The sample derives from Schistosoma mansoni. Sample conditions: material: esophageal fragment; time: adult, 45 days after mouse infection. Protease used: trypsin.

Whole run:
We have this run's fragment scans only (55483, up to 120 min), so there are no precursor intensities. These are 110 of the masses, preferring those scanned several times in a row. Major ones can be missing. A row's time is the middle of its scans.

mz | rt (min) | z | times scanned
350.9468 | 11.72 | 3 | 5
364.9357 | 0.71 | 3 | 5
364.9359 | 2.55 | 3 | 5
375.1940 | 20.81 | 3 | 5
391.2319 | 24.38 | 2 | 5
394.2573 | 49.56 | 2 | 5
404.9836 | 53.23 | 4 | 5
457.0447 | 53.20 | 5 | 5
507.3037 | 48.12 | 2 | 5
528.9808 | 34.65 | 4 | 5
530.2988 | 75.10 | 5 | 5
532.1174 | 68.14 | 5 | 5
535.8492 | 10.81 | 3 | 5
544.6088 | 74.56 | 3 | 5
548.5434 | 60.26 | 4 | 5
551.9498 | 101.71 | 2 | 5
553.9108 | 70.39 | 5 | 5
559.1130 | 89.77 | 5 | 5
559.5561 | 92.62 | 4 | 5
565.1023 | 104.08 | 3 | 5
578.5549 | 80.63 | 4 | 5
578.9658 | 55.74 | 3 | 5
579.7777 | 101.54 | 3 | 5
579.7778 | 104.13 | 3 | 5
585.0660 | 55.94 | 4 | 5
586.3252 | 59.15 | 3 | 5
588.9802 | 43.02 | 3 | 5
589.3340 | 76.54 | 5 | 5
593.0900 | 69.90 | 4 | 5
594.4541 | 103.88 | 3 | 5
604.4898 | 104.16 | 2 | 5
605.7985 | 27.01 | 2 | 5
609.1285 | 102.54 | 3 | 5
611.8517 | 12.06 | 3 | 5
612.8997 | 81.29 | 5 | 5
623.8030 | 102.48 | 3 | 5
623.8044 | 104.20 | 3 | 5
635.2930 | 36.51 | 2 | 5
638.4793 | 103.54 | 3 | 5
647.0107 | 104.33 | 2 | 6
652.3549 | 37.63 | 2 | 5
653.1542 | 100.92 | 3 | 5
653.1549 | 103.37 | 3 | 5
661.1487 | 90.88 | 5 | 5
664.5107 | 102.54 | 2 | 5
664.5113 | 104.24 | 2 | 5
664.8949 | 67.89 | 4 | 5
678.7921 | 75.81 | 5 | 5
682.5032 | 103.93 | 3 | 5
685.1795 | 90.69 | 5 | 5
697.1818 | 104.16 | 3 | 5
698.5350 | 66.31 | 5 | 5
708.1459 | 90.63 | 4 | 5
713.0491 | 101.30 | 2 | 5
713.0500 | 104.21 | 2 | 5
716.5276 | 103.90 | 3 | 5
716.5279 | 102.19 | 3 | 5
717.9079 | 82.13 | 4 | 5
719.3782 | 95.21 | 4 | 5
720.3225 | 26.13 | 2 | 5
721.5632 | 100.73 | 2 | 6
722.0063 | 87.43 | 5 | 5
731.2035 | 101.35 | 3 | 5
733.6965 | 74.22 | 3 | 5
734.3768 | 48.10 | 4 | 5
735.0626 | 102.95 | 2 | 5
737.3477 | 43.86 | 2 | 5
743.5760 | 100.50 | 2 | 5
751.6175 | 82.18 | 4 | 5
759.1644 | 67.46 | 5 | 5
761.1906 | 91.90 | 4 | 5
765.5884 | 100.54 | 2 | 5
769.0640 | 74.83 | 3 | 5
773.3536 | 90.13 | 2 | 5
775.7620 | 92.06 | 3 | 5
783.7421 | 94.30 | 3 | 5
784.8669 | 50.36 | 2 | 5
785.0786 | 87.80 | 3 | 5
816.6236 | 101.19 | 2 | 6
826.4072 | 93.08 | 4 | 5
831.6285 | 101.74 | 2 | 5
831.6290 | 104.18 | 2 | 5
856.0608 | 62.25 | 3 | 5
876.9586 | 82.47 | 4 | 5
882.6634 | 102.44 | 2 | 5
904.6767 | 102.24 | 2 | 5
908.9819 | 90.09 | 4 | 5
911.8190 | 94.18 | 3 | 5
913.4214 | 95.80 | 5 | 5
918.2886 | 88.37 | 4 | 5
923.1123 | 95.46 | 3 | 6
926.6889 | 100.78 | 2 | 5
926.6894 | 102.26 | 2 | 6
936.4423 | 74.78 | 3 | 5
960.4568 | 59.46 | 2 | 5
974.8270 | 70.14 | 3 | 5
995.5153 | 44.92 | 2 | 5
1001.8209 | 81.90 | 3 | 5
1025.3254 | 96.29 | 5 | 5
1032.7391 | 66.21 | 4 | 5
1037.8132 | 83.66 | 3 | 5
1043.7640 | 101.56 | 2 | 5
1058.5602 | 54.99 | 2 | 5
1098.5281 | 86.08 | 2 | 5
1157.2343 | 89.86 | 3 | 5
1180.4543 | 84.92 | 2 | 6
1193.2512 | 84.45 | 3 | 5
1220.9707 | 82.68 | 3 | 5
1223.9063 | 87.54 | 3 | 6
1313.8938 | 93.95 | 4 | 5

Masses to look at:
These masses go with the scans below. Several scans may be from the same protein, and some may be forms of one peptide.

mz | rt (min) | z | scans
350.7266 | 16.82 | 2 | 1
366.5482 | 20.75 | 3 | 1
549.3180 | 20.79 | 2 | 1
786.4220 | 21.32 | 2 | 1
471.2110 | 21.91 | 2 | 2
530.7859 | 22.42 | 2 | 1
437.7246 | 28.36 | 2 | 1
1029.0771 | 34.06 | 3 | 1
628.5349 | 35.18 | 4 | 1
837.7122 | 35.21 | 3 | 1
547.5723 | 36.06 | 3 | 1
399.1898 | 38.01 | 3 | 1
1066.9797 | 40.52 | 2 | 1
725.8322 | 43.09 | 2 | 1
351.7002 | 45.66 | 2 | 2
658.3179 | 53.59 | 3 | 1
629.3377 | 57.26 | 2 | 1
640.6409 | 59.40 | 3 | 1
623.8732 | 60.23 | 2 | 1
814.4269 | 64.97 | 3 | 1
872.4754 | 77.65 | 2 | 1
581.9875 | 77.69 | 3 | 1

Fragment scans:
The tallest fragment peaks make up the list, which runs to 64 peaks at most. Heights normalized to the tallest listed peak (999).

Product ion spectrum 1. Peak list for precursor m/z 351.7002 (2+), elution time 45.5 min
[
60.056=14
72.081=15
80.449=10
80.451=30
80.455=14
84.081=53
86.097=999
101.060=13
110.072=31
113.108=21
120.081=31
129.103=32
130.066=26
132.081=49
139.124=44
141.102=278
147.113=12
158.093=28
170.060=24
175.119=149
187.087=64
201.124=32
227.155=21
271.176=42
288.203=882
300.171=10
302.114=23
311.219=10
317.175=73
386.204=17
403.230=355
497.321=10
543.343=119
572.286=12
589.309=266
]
First choice: no confident match

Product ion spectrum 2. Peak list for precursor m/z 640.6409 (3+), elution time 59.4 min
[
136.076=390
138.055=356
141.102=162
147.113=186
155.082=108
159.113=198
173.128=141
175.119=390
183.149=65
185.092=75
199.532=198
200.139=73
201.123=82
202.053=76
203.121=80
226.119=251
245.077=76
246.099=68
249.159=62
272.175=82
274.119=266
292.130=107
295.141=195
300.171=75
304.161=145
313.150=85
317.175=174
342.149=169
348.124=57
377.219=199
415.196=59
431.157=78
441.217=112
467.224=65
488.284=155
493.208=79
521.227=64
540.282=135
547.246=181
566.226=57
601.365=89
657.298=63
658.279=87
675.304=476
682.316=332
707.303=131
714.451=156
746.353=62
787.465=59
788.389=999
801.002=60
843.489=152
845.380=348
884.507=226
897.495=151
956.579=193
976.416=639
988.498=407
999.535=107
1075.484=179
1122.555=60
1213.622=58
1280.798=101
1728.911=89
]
First choice: IWDEYPQSILQNEER
How sure: confident, 99%
Peak identities:
* 136.08 = immonium Y
* 175.12 = y1
* 272.18 = a2
* 295.14 = int. PQS-H2O
* 300.17 = b2
* 304.16 = y2
* 313.15 = int. PQS
* 415.20 = b3
* 431.16 = int. WDE
* 547.25 = y4
* 657.30 = y5-H2O
* 658.28 = y5-NH3
* 675.30 = y5
* 707.30 = b5
* 788.39 = y6
* 988.50 = y8
* 1213.62 = y10

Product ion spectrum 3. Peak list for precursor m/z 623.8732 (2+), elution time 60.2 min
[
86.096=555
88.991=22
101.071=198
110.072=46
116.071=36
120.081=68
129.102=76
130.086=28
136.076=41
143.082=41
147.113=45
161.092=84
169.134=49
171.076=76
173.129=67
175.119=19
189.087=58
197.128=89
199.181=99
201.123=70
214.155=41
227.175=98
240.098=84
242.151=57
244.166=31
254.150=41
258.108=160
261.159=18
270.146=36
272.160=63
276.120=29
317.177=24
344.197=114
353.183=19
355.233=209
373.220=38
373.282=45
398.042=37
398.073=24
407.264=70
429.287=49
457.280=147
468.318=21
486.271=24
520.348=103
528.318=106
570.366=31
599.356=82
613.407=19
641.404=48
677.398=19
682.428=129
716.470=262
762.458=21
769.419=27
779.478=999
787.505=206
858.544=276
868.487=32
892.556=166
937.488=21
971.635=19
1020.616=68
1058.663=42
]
First choice: TSSLAAPVFLIK
How sure: confident, 99%
Peak identities:
* 86.10 = immonium L/I
* 120.08 = immonium F
* 129.10 = y1-H2O
* 130.09 = y1-NH3
* 147.11 = y1
* 161.09 = a2
* 171.08 = b2-H2O
* 189.09 = b2
* 254.15 = int. SLA-H2O
* 258.11 = b3-H2O
* 272.16 = int. SLA
* 276.12 = b3
* 344.20 = int. PVF
* 373.28 = y3
* 457.28 = int. PVFL
* 520.35 = y4
* 570.37 = int. PVFLI
* 716.47 = y6
* 787.51 = y7
* 858.54 = y8
* 971.64 = y9
* 1058.66 = y10
Probably mixed in: ILQLPPVIPTR, charge 2, m/z 623.90; its peaks: y1 175.12, b2 227.18, b3 355.23, y3 373.22, b4 468.32, y6 682.43, y7 779.48, y9 1020.62

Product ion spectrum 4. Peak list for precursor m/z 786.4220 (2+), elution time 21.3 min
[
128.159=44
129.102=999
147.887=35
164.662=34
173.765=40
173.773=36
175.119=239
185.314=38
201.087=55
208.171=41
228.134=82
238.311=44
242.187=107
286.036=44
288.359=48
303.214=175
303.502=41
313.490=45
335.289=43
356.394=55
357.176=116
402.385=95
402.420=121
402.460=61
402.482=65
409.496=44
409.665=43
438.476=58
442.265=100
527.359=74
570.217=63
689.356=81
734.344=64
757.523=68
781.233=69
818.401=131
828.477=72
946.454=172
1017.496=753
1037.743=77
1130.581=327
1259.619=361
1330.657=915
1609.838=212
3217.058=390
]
First choice: LKAEIAQEQEEKR
How sure: confident, 98%
Peak identities:
* 175.12 = y1
* 201.09 = int. AE
* 242.19 = b2
* 303.21 = y2
* 442.27 = b4
* 689.36 = y5
* 818.40 = y6
* 946.45 = y7
* 1017.50 = y8
* 1130.58 = y9
* 1259.62 = y10
* 1330.66 = y11

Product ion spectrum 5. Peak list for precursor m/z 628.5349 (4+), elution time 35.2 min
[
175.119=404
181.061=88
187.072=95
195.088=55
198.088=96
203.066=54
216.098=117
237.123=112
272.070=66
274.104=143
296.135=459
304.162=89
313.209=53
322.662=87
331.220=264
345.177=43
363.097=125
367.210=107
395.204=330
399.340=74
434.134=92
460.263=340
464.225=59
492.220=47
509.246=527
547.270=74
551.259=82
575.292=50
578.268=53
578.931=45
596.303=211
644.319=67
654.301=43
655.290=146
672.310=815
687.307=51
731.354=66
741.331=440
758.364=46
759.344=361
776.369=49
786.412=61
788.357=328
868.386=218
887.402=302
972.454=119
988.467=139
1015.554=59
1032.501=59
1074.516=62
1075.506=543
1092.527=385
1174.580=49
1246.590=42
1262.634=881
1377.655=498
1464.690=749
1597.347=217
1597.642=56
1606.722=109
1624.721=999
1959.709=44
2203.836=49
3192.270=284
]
First choice: TGHVNYSQC[+57.0215]SDAVSSLTEDERR
How sure: confident, 99%
Peak identities:
* 175.12 = y1
* 187.07 = int. DA
* 195.09 = int. GH
* 198.09 = int. SQ-H2O
* 203.07 = int. SD
* 216.10 = int. SQ
* 274.10 = int. SDA
* 296.14 = b3
* 313.21 = y2-H2O
* 331.22 = y2
* 345.18 = int. AVSS
* 363.10 = int. C[+57.0215]SD
* 367.21 = a4
* 395.20 = b4
* 434.13 = int. C[+57.0215]SDA
* 460.26 = y3
* 492.22 = b5-NH3
* 509.25 = b5
* 575.29 = y4
* 596.30 = y10++
* 644.32 = a6
* 654.30 = b6-H2O
* 655.29 = b6-NH3
* 672.31 = b6
* 687.31 = y5-NH3
* 741.33 = b7-H2O
* 759.34 = b7
* 788.36 = y6-NH3
* 868.39 = y15-NH3++
* 887.40 = b8
* 988.47 = y8-NH3
* 1074.52 = y9-H2O
* 1075.51 = y9-NH3
* 1092.53 = y9
* 1174.58 = y10-NH3
* 1262.63 = y11
* 1377.66 = y12
* 1464.69 = y13
* 1606.72 = y14-H2O
* 1624.72 = y14

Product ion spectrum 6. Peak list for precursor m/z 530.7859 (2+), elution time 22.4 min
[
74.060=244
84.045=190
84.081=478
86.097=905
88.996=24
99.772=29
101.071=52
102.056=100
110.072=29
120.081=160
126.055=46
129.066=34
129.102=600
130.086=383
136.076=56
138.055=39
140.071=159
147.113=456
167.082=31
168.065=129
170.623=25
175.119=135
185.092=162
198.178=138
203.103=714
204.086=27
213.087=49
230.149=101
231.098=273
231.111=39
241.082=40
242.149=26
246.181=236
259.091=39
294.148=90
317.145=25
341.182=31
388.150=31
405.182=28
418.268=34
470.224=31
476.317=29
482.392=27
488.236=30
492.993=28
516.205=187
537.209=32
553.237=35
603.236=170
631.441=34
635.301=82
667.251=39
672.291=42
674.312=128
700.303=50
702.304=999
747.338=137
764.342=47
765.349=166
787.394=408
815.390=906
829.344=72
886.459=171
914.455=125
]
First choice: RDEDSVIVK
How sure: fairly confident, 95%
Peak identities:
* 84.05 = immonium E-H2O
* 84.08 = immonium K-NH3
* 86.10 = immonium L/I
* 102.06 = immonium E
* 129.10 = y1-H2O
* 130.09 = y1-NH3
* 147.11 = y1
* 246.18 = y2
* 516.21 = b4
* 603.24 = b5
* 674.31 = a6
* 702.30 = b6
* 787.39 = a7
* 815.39 = b7
* 886.46 = y8-H2O
* 914.46 = b8

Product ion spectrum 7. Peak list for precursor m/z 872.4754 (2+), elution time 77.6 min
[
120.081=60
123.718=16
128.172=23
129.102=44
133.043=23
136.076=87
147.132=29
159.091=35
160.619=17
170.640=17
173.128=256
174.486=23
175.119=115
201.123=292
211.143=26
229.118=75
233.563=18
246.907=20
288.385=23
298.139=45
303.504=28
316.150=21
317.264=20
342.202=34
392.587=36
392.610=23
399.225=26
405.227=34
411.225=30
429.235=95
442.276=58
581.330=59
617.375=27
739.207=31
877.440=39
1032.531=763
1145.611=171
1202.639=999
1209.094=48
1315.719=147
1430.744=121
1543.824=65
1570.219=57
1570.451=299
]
First choice: SLLDLGLC[+57.0215]PSAVIMVR
How sure: confident, 99%
Peak identities:
* 133.04 = immonium C(cam)
* 173.13 = a2
* 175.12 = y1
* 201.12 = b2
* 229.12 = int. LD
* 342.20 = int. LLD
* 399.23 = int. LDLG
* 405.23 = y3
* 411.23 = b4-H2O
* 429.24 = b4
* 581.33 = b6-H2O
* 617.38 = y5
* 1032.53 = y9
* 1145.61 = y10
* 1202.64 = y11
* 1315.72 = y12
* 1430.74 = y13
* 1543.82 = y14

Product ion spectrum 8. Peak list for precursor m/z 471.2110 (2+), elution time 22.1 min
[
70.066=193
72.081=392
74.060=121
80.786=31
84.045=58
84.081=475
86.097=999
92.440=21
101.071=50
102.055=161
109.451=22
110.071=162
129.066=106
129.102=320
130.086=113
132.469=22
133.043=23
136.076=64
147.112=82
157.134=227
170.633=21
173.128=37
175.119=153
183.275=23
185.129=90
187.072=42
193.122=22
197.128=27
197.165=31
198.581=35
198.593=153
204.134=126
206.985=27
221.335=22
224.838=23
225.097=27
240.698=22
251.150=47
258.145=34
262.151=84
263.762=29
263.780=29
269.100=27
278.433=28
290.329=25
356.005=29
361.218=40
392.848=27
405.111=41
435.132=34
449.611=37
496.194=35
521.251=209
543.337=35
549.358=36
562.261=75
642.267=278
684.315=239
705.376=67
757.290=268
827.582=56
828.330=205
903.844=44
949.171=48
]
First choice: AGEYC[+57.0215]VSR
How sure: fairly confident, 90%
Peak identities:
* 72.08 = immonium V
* 84.05 = immonium E-H2O
* 101.07 = a2
* 102.06 = immonium E
* 129.07 = b2
* 133.04 = immonium C(cam)
* 136.08 = immonium Y
* 175.12 = y1
* 262.15 = y2
* 361.22 = y3
* 521.25 = y4
* 684.32 = y5

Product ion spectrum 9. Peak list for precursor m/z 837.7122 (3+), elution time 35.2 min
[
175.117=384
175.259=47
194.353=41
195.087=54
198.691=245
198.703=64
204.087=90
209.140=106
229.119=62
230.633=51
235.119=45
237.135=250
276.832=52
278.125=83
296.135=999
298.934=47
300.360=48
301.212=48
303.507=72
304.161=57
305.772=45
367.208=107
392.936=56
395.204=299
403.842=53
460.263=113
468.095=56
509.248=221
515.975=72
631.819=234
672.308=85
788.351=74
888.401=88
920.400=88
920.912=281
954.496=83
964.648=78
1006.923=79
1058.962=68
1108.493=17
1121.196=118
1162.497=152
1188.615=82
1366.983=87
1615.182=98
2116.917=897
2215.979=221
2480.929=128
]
Same neutral mass as scan 5, in a different charge state and at about the same time. Shared peaks include that scan's b3, b4, b5, b6, y1 and y3.
First choice: TGHVNYSQC[+57.0215]SDAVSSLTEDERR
How sure: fairly confident, 90%
Peak identities:
* 175.12 = y1
* 195.09 = int. GH
* 209.14 = int. HV-CO
* 230.63 = y3++
* 237.14 = int. HV
* 278.13 = b3-H2O
* 296.14 = b3
* 367.21 = a4
* 395.20 = b4
* 460.26 = y3
* 509.25 = b5
* 631.82 = y11++
* 672.31 = b6
* 788.35 = y6-NH3
* 920.40 = y16++
* 1058.96 = y18++
* 1108.49 = y19++
* 2116.92 = y18
* 2215.98 = y19

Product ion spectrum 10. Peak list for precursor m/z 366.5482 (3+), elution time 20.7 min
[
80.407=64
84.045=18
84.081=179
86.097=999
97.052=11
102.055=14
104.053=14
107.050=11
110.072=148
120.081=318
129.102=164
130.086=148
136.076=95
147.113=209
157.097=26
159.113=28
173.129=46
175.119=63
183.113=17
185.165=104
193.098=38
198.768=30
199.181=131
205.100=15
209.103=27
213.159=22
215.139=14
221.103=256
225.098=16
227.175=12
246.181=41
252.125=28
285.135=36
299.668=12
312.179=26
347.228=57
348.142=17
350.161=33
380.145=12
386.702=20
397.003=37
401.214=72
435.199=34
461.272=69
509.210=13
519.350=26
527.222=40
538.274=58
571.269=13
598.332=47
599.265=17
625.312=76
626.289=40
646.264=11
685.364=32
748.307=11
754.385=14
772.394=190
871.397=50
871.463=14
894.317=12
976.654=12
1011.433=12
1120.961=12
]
First choice: IIVSSHSQVK
How sure: confident, 99%
Peak identities:
* 84.05 = immonium Q-NH3
* 84.08 = immonium K-NH3
* 86.10 = immonium L/I
* 110.07 = immonium H
* 129.10 = y1-H2O
* 130.09 = y1-NH3
* 147.11 = y1
* 185.17 = int. IV-CO
* 199.18 = a2
* 213.16 = int. IV
* 225.10 = int. SH
* 227.18 = b2
* 246.18 = y2
* 299.67 = y5++
* 386.70 = y7++
* 461.27 = y4
* 598.33 = y5
* 685.36 = y6
* 754.39 = y7-H2O
* 772.39 = y7
* 871.46 = y8

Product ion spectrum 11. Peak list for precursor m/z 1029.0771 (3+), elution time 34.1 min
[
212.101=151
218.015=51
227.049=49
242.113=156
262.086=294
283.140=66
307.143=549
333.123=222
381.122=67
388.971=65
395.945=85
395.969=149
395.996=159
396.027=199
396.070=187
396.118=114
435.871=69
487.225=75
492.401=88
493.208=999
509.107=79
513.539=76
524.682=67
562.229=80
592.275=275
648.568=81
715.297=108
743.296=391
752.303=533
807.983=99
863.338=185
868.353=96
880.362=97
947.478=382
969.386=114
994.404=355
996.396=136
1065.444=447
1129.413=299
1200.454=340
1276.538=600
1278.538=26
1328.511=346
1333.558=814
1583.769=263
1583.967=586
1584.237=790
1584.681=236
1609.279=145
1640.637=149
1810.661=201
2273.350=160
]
First choice: TC[+57.0215]AIC[+57.0215]HPEC[+57.0215]AQTC[+57.0215]YGPNANQC[+57.0215]VGEC[+57.0215]K
How sure: confident, 99%
Peak identities:
* 212.10 = int. PN
* 262.09 = b2
* 283.14 = int. PNA
* 307.14 = y2
* 333.12 = b3
* 381.12 = int. C[+57.0215]YG
* 493.21 = y4
* 592.28 = y5
* 715.30 = b12++
* 743.30 = b6
* 752.30 = y6
* 863.34 = y7-NH3
* 880.36 = y7
* 969.39 = b8
* 994.40 = y8
* 1065.44 = y9
* 1129.41 = b9
* 1200.45 = b10
* 1276.54 = y11
* 1328.51 = b11
* 1333.56 = y12

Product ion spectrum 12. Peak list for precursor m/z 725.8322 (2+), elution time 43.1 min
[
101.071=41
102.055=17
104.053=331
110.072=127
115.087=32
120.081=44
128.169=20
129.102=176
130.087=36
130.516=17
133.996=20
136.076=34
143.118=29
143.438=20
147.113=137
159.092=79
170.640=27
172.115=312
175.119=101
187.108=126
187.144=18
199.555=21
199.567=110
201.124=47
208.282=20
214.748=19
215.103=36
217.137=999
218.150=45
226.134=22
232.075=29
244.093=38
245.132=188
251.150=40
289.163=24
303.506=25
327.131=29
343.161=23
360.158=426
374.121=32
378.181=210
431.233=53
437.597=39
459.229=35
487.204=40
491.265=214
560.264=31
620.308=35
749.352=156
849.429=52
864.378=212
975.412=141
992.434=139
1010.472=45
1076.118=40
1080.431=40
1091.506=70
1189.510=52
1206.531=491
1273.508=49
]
First choice: MIDVQDEELC[+57.0215]AK
How sure: confident, 99%
Peak identities:
* 101.07 = immonium Q
* 102.06 = immonium E
* 104.05 = immonium M
* 129.10 = y1-H2O
* 130.09 = y1-NH3
* 147.11 = y1
* 187.11 = int. DV-CO
* 201.12 = y2-NH3
* 215.10 = int. DV
* 217.14 = a2
* 218.15 = y2
* 232.08 = int. C[+57.0215]A
* 244.09 = int. QD
* 245.13 = b2
* 343.16 = int. DVQ
* 360.16 = b3
* 374.12 = int. DEE
* 378.18 = y3
* 431.23 = a4
* 459.23 = b4
* 487.20 = int. DEEL
* 491.27 = y4
* 620.31 = y5
* 749.35 = y6
* 864.38 = y7
* 975.41 = y8-NH3
* 992.43 = y8
* 1091.51 = y9
* 1189.51 = y10-NH3
* 1206.53 = y10

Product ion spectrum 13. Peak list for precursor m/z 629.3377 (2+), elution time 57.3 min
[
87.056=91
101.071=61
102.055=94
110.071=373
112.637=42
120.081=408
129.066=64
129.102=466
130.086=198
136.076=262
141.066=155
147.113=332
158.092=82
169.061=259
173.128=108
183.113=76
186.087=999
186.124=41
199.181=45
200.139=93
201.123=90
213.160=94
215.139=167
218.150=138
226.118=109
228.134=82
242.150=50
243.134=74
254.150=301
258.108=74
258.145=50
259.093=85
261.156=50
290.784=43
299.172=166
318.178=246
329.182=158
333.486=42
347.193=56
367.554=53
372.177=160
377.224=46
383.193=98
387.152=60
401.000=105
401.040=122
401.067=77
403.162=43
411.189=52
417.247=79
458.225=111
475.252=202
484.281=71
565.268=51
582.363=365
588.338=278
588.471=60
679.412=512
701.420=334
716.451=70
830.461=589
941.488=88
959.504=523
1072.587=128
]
First choice: ANIEELLQEAK
How sure: confident, 99%
Peak identities:
* 87.06 = immonium N
* 101.07 = immonium Q
* 102.06 = immonium E
* 129.10 = y1-H2O
* 130.09 = y1-NH3
* 147.11 = y1
* 158.09 = a2
* 169.06 = b2-NH3
* 186.09 = b2
* 200.14 = y2-H2O
* 201.12 = y2-NH3
* 215.14 = int. IE-CO
* 218.15 = y2
* 228.13 = int. NI
* 242.15 = int. LQ
* 243.13 = int. IE
* 258.11 = int. QE
* 259.09 = int. EE
* 299.17 = b3
* 329.18 = y3-H2O
* 347.19 = y3
* 372.18 = int. IEE
* 411.19 = b4-NH3
* 458.23 = y4-NH3
* 475.25 = y4
* 588.34 = y5
* 701.42 = y6
* 830.46 = y7
* 941.49 = y8-H2O
* 959.50 = y8
* 1072.59 = y9

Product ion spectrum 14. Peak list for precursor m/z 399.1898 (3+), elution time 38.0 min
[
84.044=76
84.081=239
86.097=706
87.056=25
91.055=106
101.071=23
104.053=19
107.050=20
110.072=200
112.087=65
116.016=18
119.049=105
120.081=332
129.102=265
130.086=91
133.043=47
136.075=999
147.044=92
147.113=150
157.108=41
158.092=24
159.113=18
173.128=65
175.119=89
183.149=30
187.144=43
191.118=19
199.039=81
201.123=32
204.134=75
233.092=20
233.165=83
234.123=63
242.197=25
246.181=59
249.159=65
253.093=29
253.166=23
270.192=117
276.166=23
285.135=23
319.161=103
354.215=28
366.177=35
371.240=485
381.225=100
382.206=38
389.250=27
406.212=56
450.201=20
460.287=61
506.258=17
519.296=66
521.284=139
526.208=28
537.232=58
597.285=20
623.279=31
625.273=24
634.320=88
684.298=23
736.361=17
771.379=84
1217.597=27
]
First choice: YNFHDIC[+57.0215]VK
How sure: confident, 99%
Peak identities:
* 84.08 = immonium K-NH3
* 86.10 = immonium L/I
* 87.06 = immonium N
* 110.07 = immonium H
* 120.08 = immonium F
* 129.10 = y1-H2O
* 130.09 = y1-NH3
* 133.04 = immonium C(cam)
* 136.08 = immonium Y
* 147.11 = y1
* 246.18 = y2
* 253.09 = int. HD
* 285.14 = int. FH
* 366.18 = int. HDI
* 406.21 = y3
* 519.30 = y4
* 526.21 = int. HDIC[+57.0215]
* 634.32 = y5
* 771.38 = y6

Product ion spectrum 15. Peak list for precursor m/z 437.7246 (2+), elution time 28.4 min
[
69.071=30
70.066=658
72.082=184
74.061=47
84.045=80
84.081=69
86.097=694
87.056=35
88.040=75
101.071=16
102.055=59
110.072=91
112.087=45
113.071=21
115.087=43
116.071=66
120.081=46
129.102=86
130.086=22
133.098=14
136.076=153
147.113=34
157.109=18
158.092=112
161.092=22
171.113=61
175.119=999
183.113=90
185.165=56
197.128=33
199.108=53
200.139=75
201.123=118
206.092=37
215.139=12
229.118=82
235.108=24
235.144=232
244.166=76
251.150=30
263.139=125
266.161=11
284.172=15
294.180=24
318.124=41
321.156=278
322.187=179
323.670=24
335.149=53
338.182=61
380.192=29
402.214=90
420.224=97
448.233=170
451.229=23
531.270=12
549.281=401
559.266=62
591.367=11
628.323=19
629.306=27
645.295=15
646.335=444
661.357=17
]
First choice: IDPTIC[+57.0215]R
How sure: confident, 99%
Peak identities:
* 70.07 = immonium P
* 74.06 = immonium T
* 86.10 = immonium L/I
* 88.04 = immonium D
* 112.09 = immonium R-NH3
* 157.11 = y1-H2O
* 158.09 = y1-NH3
* 171.11 = int. PT-CO
* 175.12 = y1
* 197.13 = int. TI-H2O
* 199.11 = int. PT
* 201.12 = a2
* 215.14 = int. TI
* 229.12 = b2
* 318.12 = y2-NH3
* 323.67 = y5++
* 335.15 = y2
* 448.23 = y3
* 531.27 = y4-H2O
* 549.28 = y4
* 628.32 = y5-H2O
* 629.31 = y5-NH3
* 646.34 = y5

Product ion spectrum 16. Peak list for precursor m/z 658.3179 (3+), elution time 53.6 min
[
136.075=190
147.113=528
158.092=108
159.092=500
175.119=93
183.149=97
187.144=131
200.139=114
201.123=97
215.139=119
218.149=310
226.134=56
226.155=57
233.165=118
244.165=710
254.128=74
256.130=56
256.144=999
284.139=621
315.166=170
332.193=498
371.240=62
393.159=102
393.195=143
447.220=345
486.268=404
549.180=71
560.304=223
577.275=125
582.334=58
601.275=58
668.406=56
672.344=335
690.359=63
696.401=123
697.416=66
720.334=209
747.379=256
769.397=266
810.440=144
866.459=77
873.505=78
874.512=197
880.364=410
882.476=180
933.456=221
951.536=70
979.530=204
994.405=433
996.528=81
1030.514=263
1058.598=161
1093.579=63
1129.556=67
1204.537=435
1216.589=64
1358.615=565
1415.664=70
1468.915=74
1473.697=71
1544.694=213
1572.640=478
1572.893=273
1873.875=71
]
First choice: PWTLRDPLNC[+57.0215]C[+57.0215]LDNAK
How sure: confident, 99%
Peak identities:
* 147.11 = y1
* 159.09 = immonium W
* 187.14 = int. TL-CO
* 200.14 = y2-H2O
* 201.12 = y2-NH3
* 215.14 = int. TL
* 218.15 = y2
* 256.14 = a2
* 284.14 = b2
* 315.17 = y3-NH3
* 332.19 = y3
* 371.24 = int. TLR
* 447.22 = y4
* 486.27 = int. TLRD
* 549.18 = int. C[+57.0215]C[+57.0215]LD
* 560.30 = y5
* 720.33 = y6
* 769.40 = b6
* 866.46 = b7
* 880.36 = y7
* 951.54 = a8
* 979.53 = b8
* 994.41 = y8
* 1093.58 = b9
* 1204.54 = y10

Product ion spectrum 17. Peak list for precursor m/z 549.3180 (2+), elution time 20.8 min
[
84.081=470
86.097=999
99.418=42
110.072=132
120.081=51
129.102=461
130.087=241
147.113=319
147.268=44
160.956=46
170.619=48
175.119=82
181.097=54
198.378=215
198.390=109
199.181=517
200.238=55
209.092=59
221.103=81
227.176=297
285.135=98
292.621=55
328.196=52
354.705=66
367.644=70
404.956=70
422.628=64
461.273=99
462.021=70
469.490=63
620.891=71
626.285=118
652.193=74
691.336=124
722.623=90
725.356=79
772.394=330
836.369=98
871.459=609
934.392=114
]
Same neutral mass as scan 10, in a different charge state and at about the same time. Recurring here: that scan's b2, y1, y4, y7 and y8.
First choice: IIVSSHSQVK
How sure: fairly confident, 90%
Peak identities:
* 84.08 = immonium K-NH3
* 86.10 = immonium L/I
* 110.07 = immonium H
* 129.10 = y1-H2O
* 130.09 = y1-NH3
* 147.11 = y1
* 199.18 = a2
* 227.18 = b2
* 461.27 = y4
* 772.39 = y7
* 871.46 = y8

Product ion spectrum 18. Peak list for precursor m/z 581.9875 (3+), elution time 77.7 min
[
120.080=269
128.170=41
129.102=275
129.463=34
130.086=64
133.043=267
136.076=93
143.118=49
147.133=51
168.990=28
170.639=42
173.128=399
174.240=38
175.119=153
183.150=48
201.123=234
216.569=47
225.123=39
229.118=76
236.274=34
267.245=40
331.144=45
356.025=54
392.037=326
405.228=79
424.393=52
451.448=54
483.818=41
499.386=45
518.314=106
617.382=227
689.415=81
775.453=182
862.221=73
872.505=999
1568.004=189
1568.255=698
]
Same neutral mass as scan 7, in a different charge state and at about the same time. Shared peaks include scan 7's b2, y1, y3 and y5.
First choice: SLLDLGLC[+57.0215]PSAVIMVR
How sure: fairly confident, 90%
Peak identities:
* 133.04 = immonium C(cam)
* 173.13 = a2
* 175.12 = y1
* 201.12 = b2
* 229.12 = int. LD
* 331.14 = int. GLC[+57.0215]
* 405.23 = y3
* 518.31 = y4
* 617.38 = y5
* 775.45 = y7
* 872.51 = y8

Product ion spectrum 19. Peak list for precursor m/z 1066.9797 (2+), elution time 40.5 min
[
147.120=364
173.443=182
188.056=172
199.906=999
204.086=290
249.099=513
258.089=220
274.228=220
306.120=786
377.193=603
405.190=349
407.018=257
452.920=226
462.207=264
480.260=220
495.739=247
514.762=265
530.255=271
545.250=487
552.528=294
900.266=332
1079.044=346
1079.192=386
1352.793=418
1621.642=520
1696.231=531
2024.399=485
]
First choice: [-17.0265]-QHGVGTGASSNTSDTNFSGLGR
How sure: tentative, 60%
Peak identities:
* 249.10 = b2
* 306.12 = b3
* 377.19 = a4
* 405.19 = b4
* 462.21 = b5
* 545.25 = b6-H2O

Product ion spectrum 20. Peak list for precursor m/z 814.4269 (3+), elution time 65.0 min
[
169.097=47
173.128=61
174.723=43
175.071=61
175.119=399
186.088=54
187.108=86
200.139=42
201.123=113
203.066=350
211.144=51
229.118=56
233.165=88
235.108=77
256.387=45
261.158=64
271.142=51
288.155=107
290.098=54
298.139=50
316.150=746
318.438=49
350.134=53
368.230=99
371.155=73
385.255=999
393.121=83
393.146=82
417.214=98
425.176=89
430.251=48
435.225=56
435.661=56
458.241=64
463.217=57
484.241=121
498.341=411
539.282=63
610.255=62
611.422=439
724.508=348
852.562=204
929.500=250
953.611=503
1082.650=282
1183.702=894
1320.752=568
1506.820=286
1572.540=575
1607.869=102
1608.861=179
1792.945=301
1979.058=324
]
First choice: SDLFSVGQTGEHTETQLLLPIR
How sure: confident, 99%
Peak identities:
* 169.10 = int. SV-H2O
* 175.07 = a2
* 175.12 = y1
* 186.09 = int. GQ
* 187.11 = int. SV
* 201.12 = int. DL-CO
* 203.07 = b2
* 211.14 = int. LP
* 229.12 = int. DL
* 233.17 = int. LF-CO
* 235.11 = int. FS
* 261.16 = int. LF
* 288.16 = a3
* 298.14 = b3-H2O
* 316.15 = b3
* 368.23 = y3-NH3
* 385.26 = y3
* 425.18 = int. TGEH
* 435.23 = a4
* 463.22 = b4
* 498.34 = y4
* 611.42 = y5
* 724.51 = y6
* 852.56 = y7
* 953.61 = y8
* 1082.65 = y9
* 1183.70 = y10
* 1320.75 = y11
* 1506.82 = y13
* 1607.87 = y14
* 1608.86 = y14 M+1
* 1792.95 = y16
* 1979.06 = y18

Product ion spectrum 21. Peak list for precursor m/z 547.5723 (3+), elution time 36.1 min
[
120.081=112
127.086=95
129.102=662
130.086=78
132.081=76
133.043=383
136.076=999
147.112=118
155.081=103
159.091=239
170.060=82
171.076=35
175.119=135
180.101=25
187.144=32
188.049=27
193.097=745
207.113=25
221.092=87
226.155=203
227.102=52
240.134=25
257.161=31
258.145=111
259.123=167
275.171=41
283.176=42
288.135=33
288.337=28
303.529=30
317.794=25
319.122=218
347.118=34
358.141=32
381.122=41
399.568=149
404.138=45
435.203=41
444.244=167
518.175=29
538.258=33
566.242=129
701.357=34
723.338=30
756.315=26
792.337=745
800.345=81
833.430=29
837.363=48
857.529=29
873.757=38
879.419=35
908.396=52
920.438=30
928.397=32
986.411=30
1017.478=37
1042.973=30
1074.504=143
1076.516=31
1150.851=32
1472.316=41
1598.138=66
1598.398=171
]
First choice: GYC[+57.0215]WGPKPEMC[+57.0215]QK
How sure: confident, 99%
Peak identities:
* 127.09 = int. GP-CO
* 129.10 = y1-H2O
* 130.09 = y1-NH3
* 133.04 = immonium C(cam)
* 136.08 = immonium Y
* 147.11 = y1
* 155.08 = int. GP
* 159.09 = immonium W
* 193.10 = a2
* 221.09 = b2
* 226.16 = int. PK
* 227.10 = int. PE
* 257.16 = y2-H2O
* 258.15 = y2-NH3
* 275.17 = y2
* 283.18 = int. GPK
* 319.12 = int. C[+57.0215]W-CO
* 347.12 = int. C[+57.0215]W
* 358.14 = int. PEM
* 381.12 = b3
* 404.14 = int. C[+57.0215]WG
* 435.20 = y3
* 518.18 = int. PEMC[+57.0215]
* 566.24 = y4
* 792.34 = y6
* 920.44 = y7
* 1017.48 = y8
* 1074.50 = y9

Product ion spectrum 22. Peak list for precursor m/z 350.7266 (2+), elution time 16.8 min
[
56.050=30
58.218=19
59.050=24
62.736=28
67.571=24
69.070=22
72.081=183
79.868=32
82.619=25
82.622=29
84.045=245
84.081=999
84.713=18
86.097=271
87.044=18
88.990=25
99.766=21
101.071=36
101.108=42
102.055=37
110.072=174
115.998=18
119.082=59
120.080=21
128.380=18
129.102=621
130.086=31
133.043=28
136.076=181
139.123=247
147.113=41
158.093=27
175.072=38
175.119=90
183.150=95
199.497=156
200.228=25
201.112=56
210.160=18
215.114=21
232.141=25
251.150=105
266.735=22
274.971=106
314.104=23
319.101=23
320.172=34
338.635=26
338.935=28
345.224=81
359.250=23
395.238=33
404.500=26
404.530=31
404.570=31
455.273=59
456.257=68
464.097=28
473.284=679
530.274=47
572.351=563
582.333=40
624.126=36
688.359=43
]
First choice: KGILGGR
How sure: fairly confident, 90%
Peak identities:
* 84.08 = immonium K-NH3
* 86.10 = immonium L/I
* 101.11 = a1
* 158.09 = y1-NH3
* 175.12 = y1
* 215.11 = y2-NH3
* 232.14 = y2
* 572.35 = y6

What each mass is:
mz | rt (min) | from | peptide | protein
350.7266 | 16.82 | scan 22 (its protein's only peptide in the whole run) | KGILGGR | DUF3504 domain-containing protein (A0A5K4FDP8) (rests on one peptide)
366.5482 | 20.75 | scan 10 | IIVSSHSQVK | receptor protein-tyrosine kinase (A0A3Q0KJB8)
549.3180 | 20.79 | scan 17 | IIVSSHSQVK | receptor protein-tyrosine kinase (A0A3Q0KJB8)
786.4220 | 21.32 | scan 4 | LKAEIAQEQEEKR | Ubx6(Yeast)-related (G4VBJ2)
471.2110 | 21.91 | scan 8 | AGEYC[+57.0215]VSR | receptor protein-tyrosine kinase (A0A3Q0KJB8)
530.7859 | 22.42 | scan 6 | RDEDSVIVK | receptor protein-tyrosine kinase (A0A3Q0KJB8)
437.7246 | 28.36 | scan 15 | IDPTIC[+57.0215]R | Ubx6(Yeast)-related (G4VBJ2)
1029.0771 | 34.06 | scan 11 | TC[+57.0215]AIC[+57.0215]HPEC[+57.0215]AQTC[+57.0215]YGPNANQC[+57.0215]VGEC[+57.0215]K | receptor protein-tyrosine kinase (A0A3Q0KJB8)
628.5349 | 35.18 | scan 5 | TGHVNYSQC[+57.0215]SDAVSSLTEDERR | Ubx6(Yeast)-related (G4VBJ2)
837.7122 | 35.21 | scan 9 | TGHVNYSQC[+57.0215]SDAVSSLTEDERR | Ubx6(Yeast)-related (G4VBJ2)
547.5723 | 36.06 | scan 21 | GYC[+57.0215]WGPKPEMC[+57.0215]QK | receptor protein-tyrosine kinase (A0A3Q0KJB8)
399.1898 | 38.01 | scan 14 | YNFHDIC[+57.0215]VK | receptor protein-tyrosine kinase (A0A3Q0KJB8)
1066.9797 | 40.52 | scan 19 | [-17.0265]-QHGVGTGASSNTSDTNFSGLGR (uncertain) | receptor protein-tyrosine kinase (A0A3Q0KJB8), if the peptide is right
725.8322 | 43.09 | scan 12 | MIDVQDEELC[+57.0215]AK | receptor protein-tyrosine kinase (A0A3Q0KJB8)
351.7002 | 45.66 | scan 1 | unknown | -
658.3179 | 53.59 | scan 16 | PWTLRDPLNC[+57.0215]C[+57.0215]LDNAK | Uncharacterized protein (A0AA82N108)
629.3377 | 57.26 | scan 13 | ANIEELLQEAK | receptor protein-tyrosine kinase (A0A3Q0KJB8)
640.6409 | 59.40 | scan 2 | IWDEYPQSILQNEER | Uncharacterized protein (A0AA82N108)
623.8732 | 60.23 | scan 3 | TSSLAAPVFLIK | receptor protein-tyrosine kinase (A0A3Q0KJB8)
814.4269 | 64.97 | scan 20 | SDLFSVGQTGEHTETQLLLPIR | receptor protein-tyrosine kinase (A0A3Q0KJB8)
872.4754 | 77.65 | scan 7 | SLLDLGLC[+57.0215]PSAVIMVR | Ubx6(Yeast)-related (G4VBJ2)
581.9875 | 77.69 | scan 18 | SLLDLGLC[+57.0215]PSAVIMVR | Ubx6(Yeast)-related (G4VBJ2)

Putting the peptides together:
- Scans 2 and 16: 2 peptides of Uncharacterized protein (A0AA82N108). These scans cover residues 26-40 and 45-60 of its 113 residues.
- Scans 3, 6, 8, 10, 11, 12, 13, 14, 17, 20 and 21: 10 peptides of receptor protein-tyrosine kinase (A0A3Q0KJB8). These scans cover residues 214-226, 300-308, 498-509, 540-547, 602-627, 725-734, 846-857, 1093-1103, 1205-1213 and 1404-1425 of its 1703 residues. Scan 19 may belong here too.
- Scans 4, 5, 7, 9, 15 and 18: 4 peptides of Ubx6(Yeast)-related (G4VBJ2). These scans cover residues 87-108, 180-192, 217-223 and 286-301 of its 305 residues.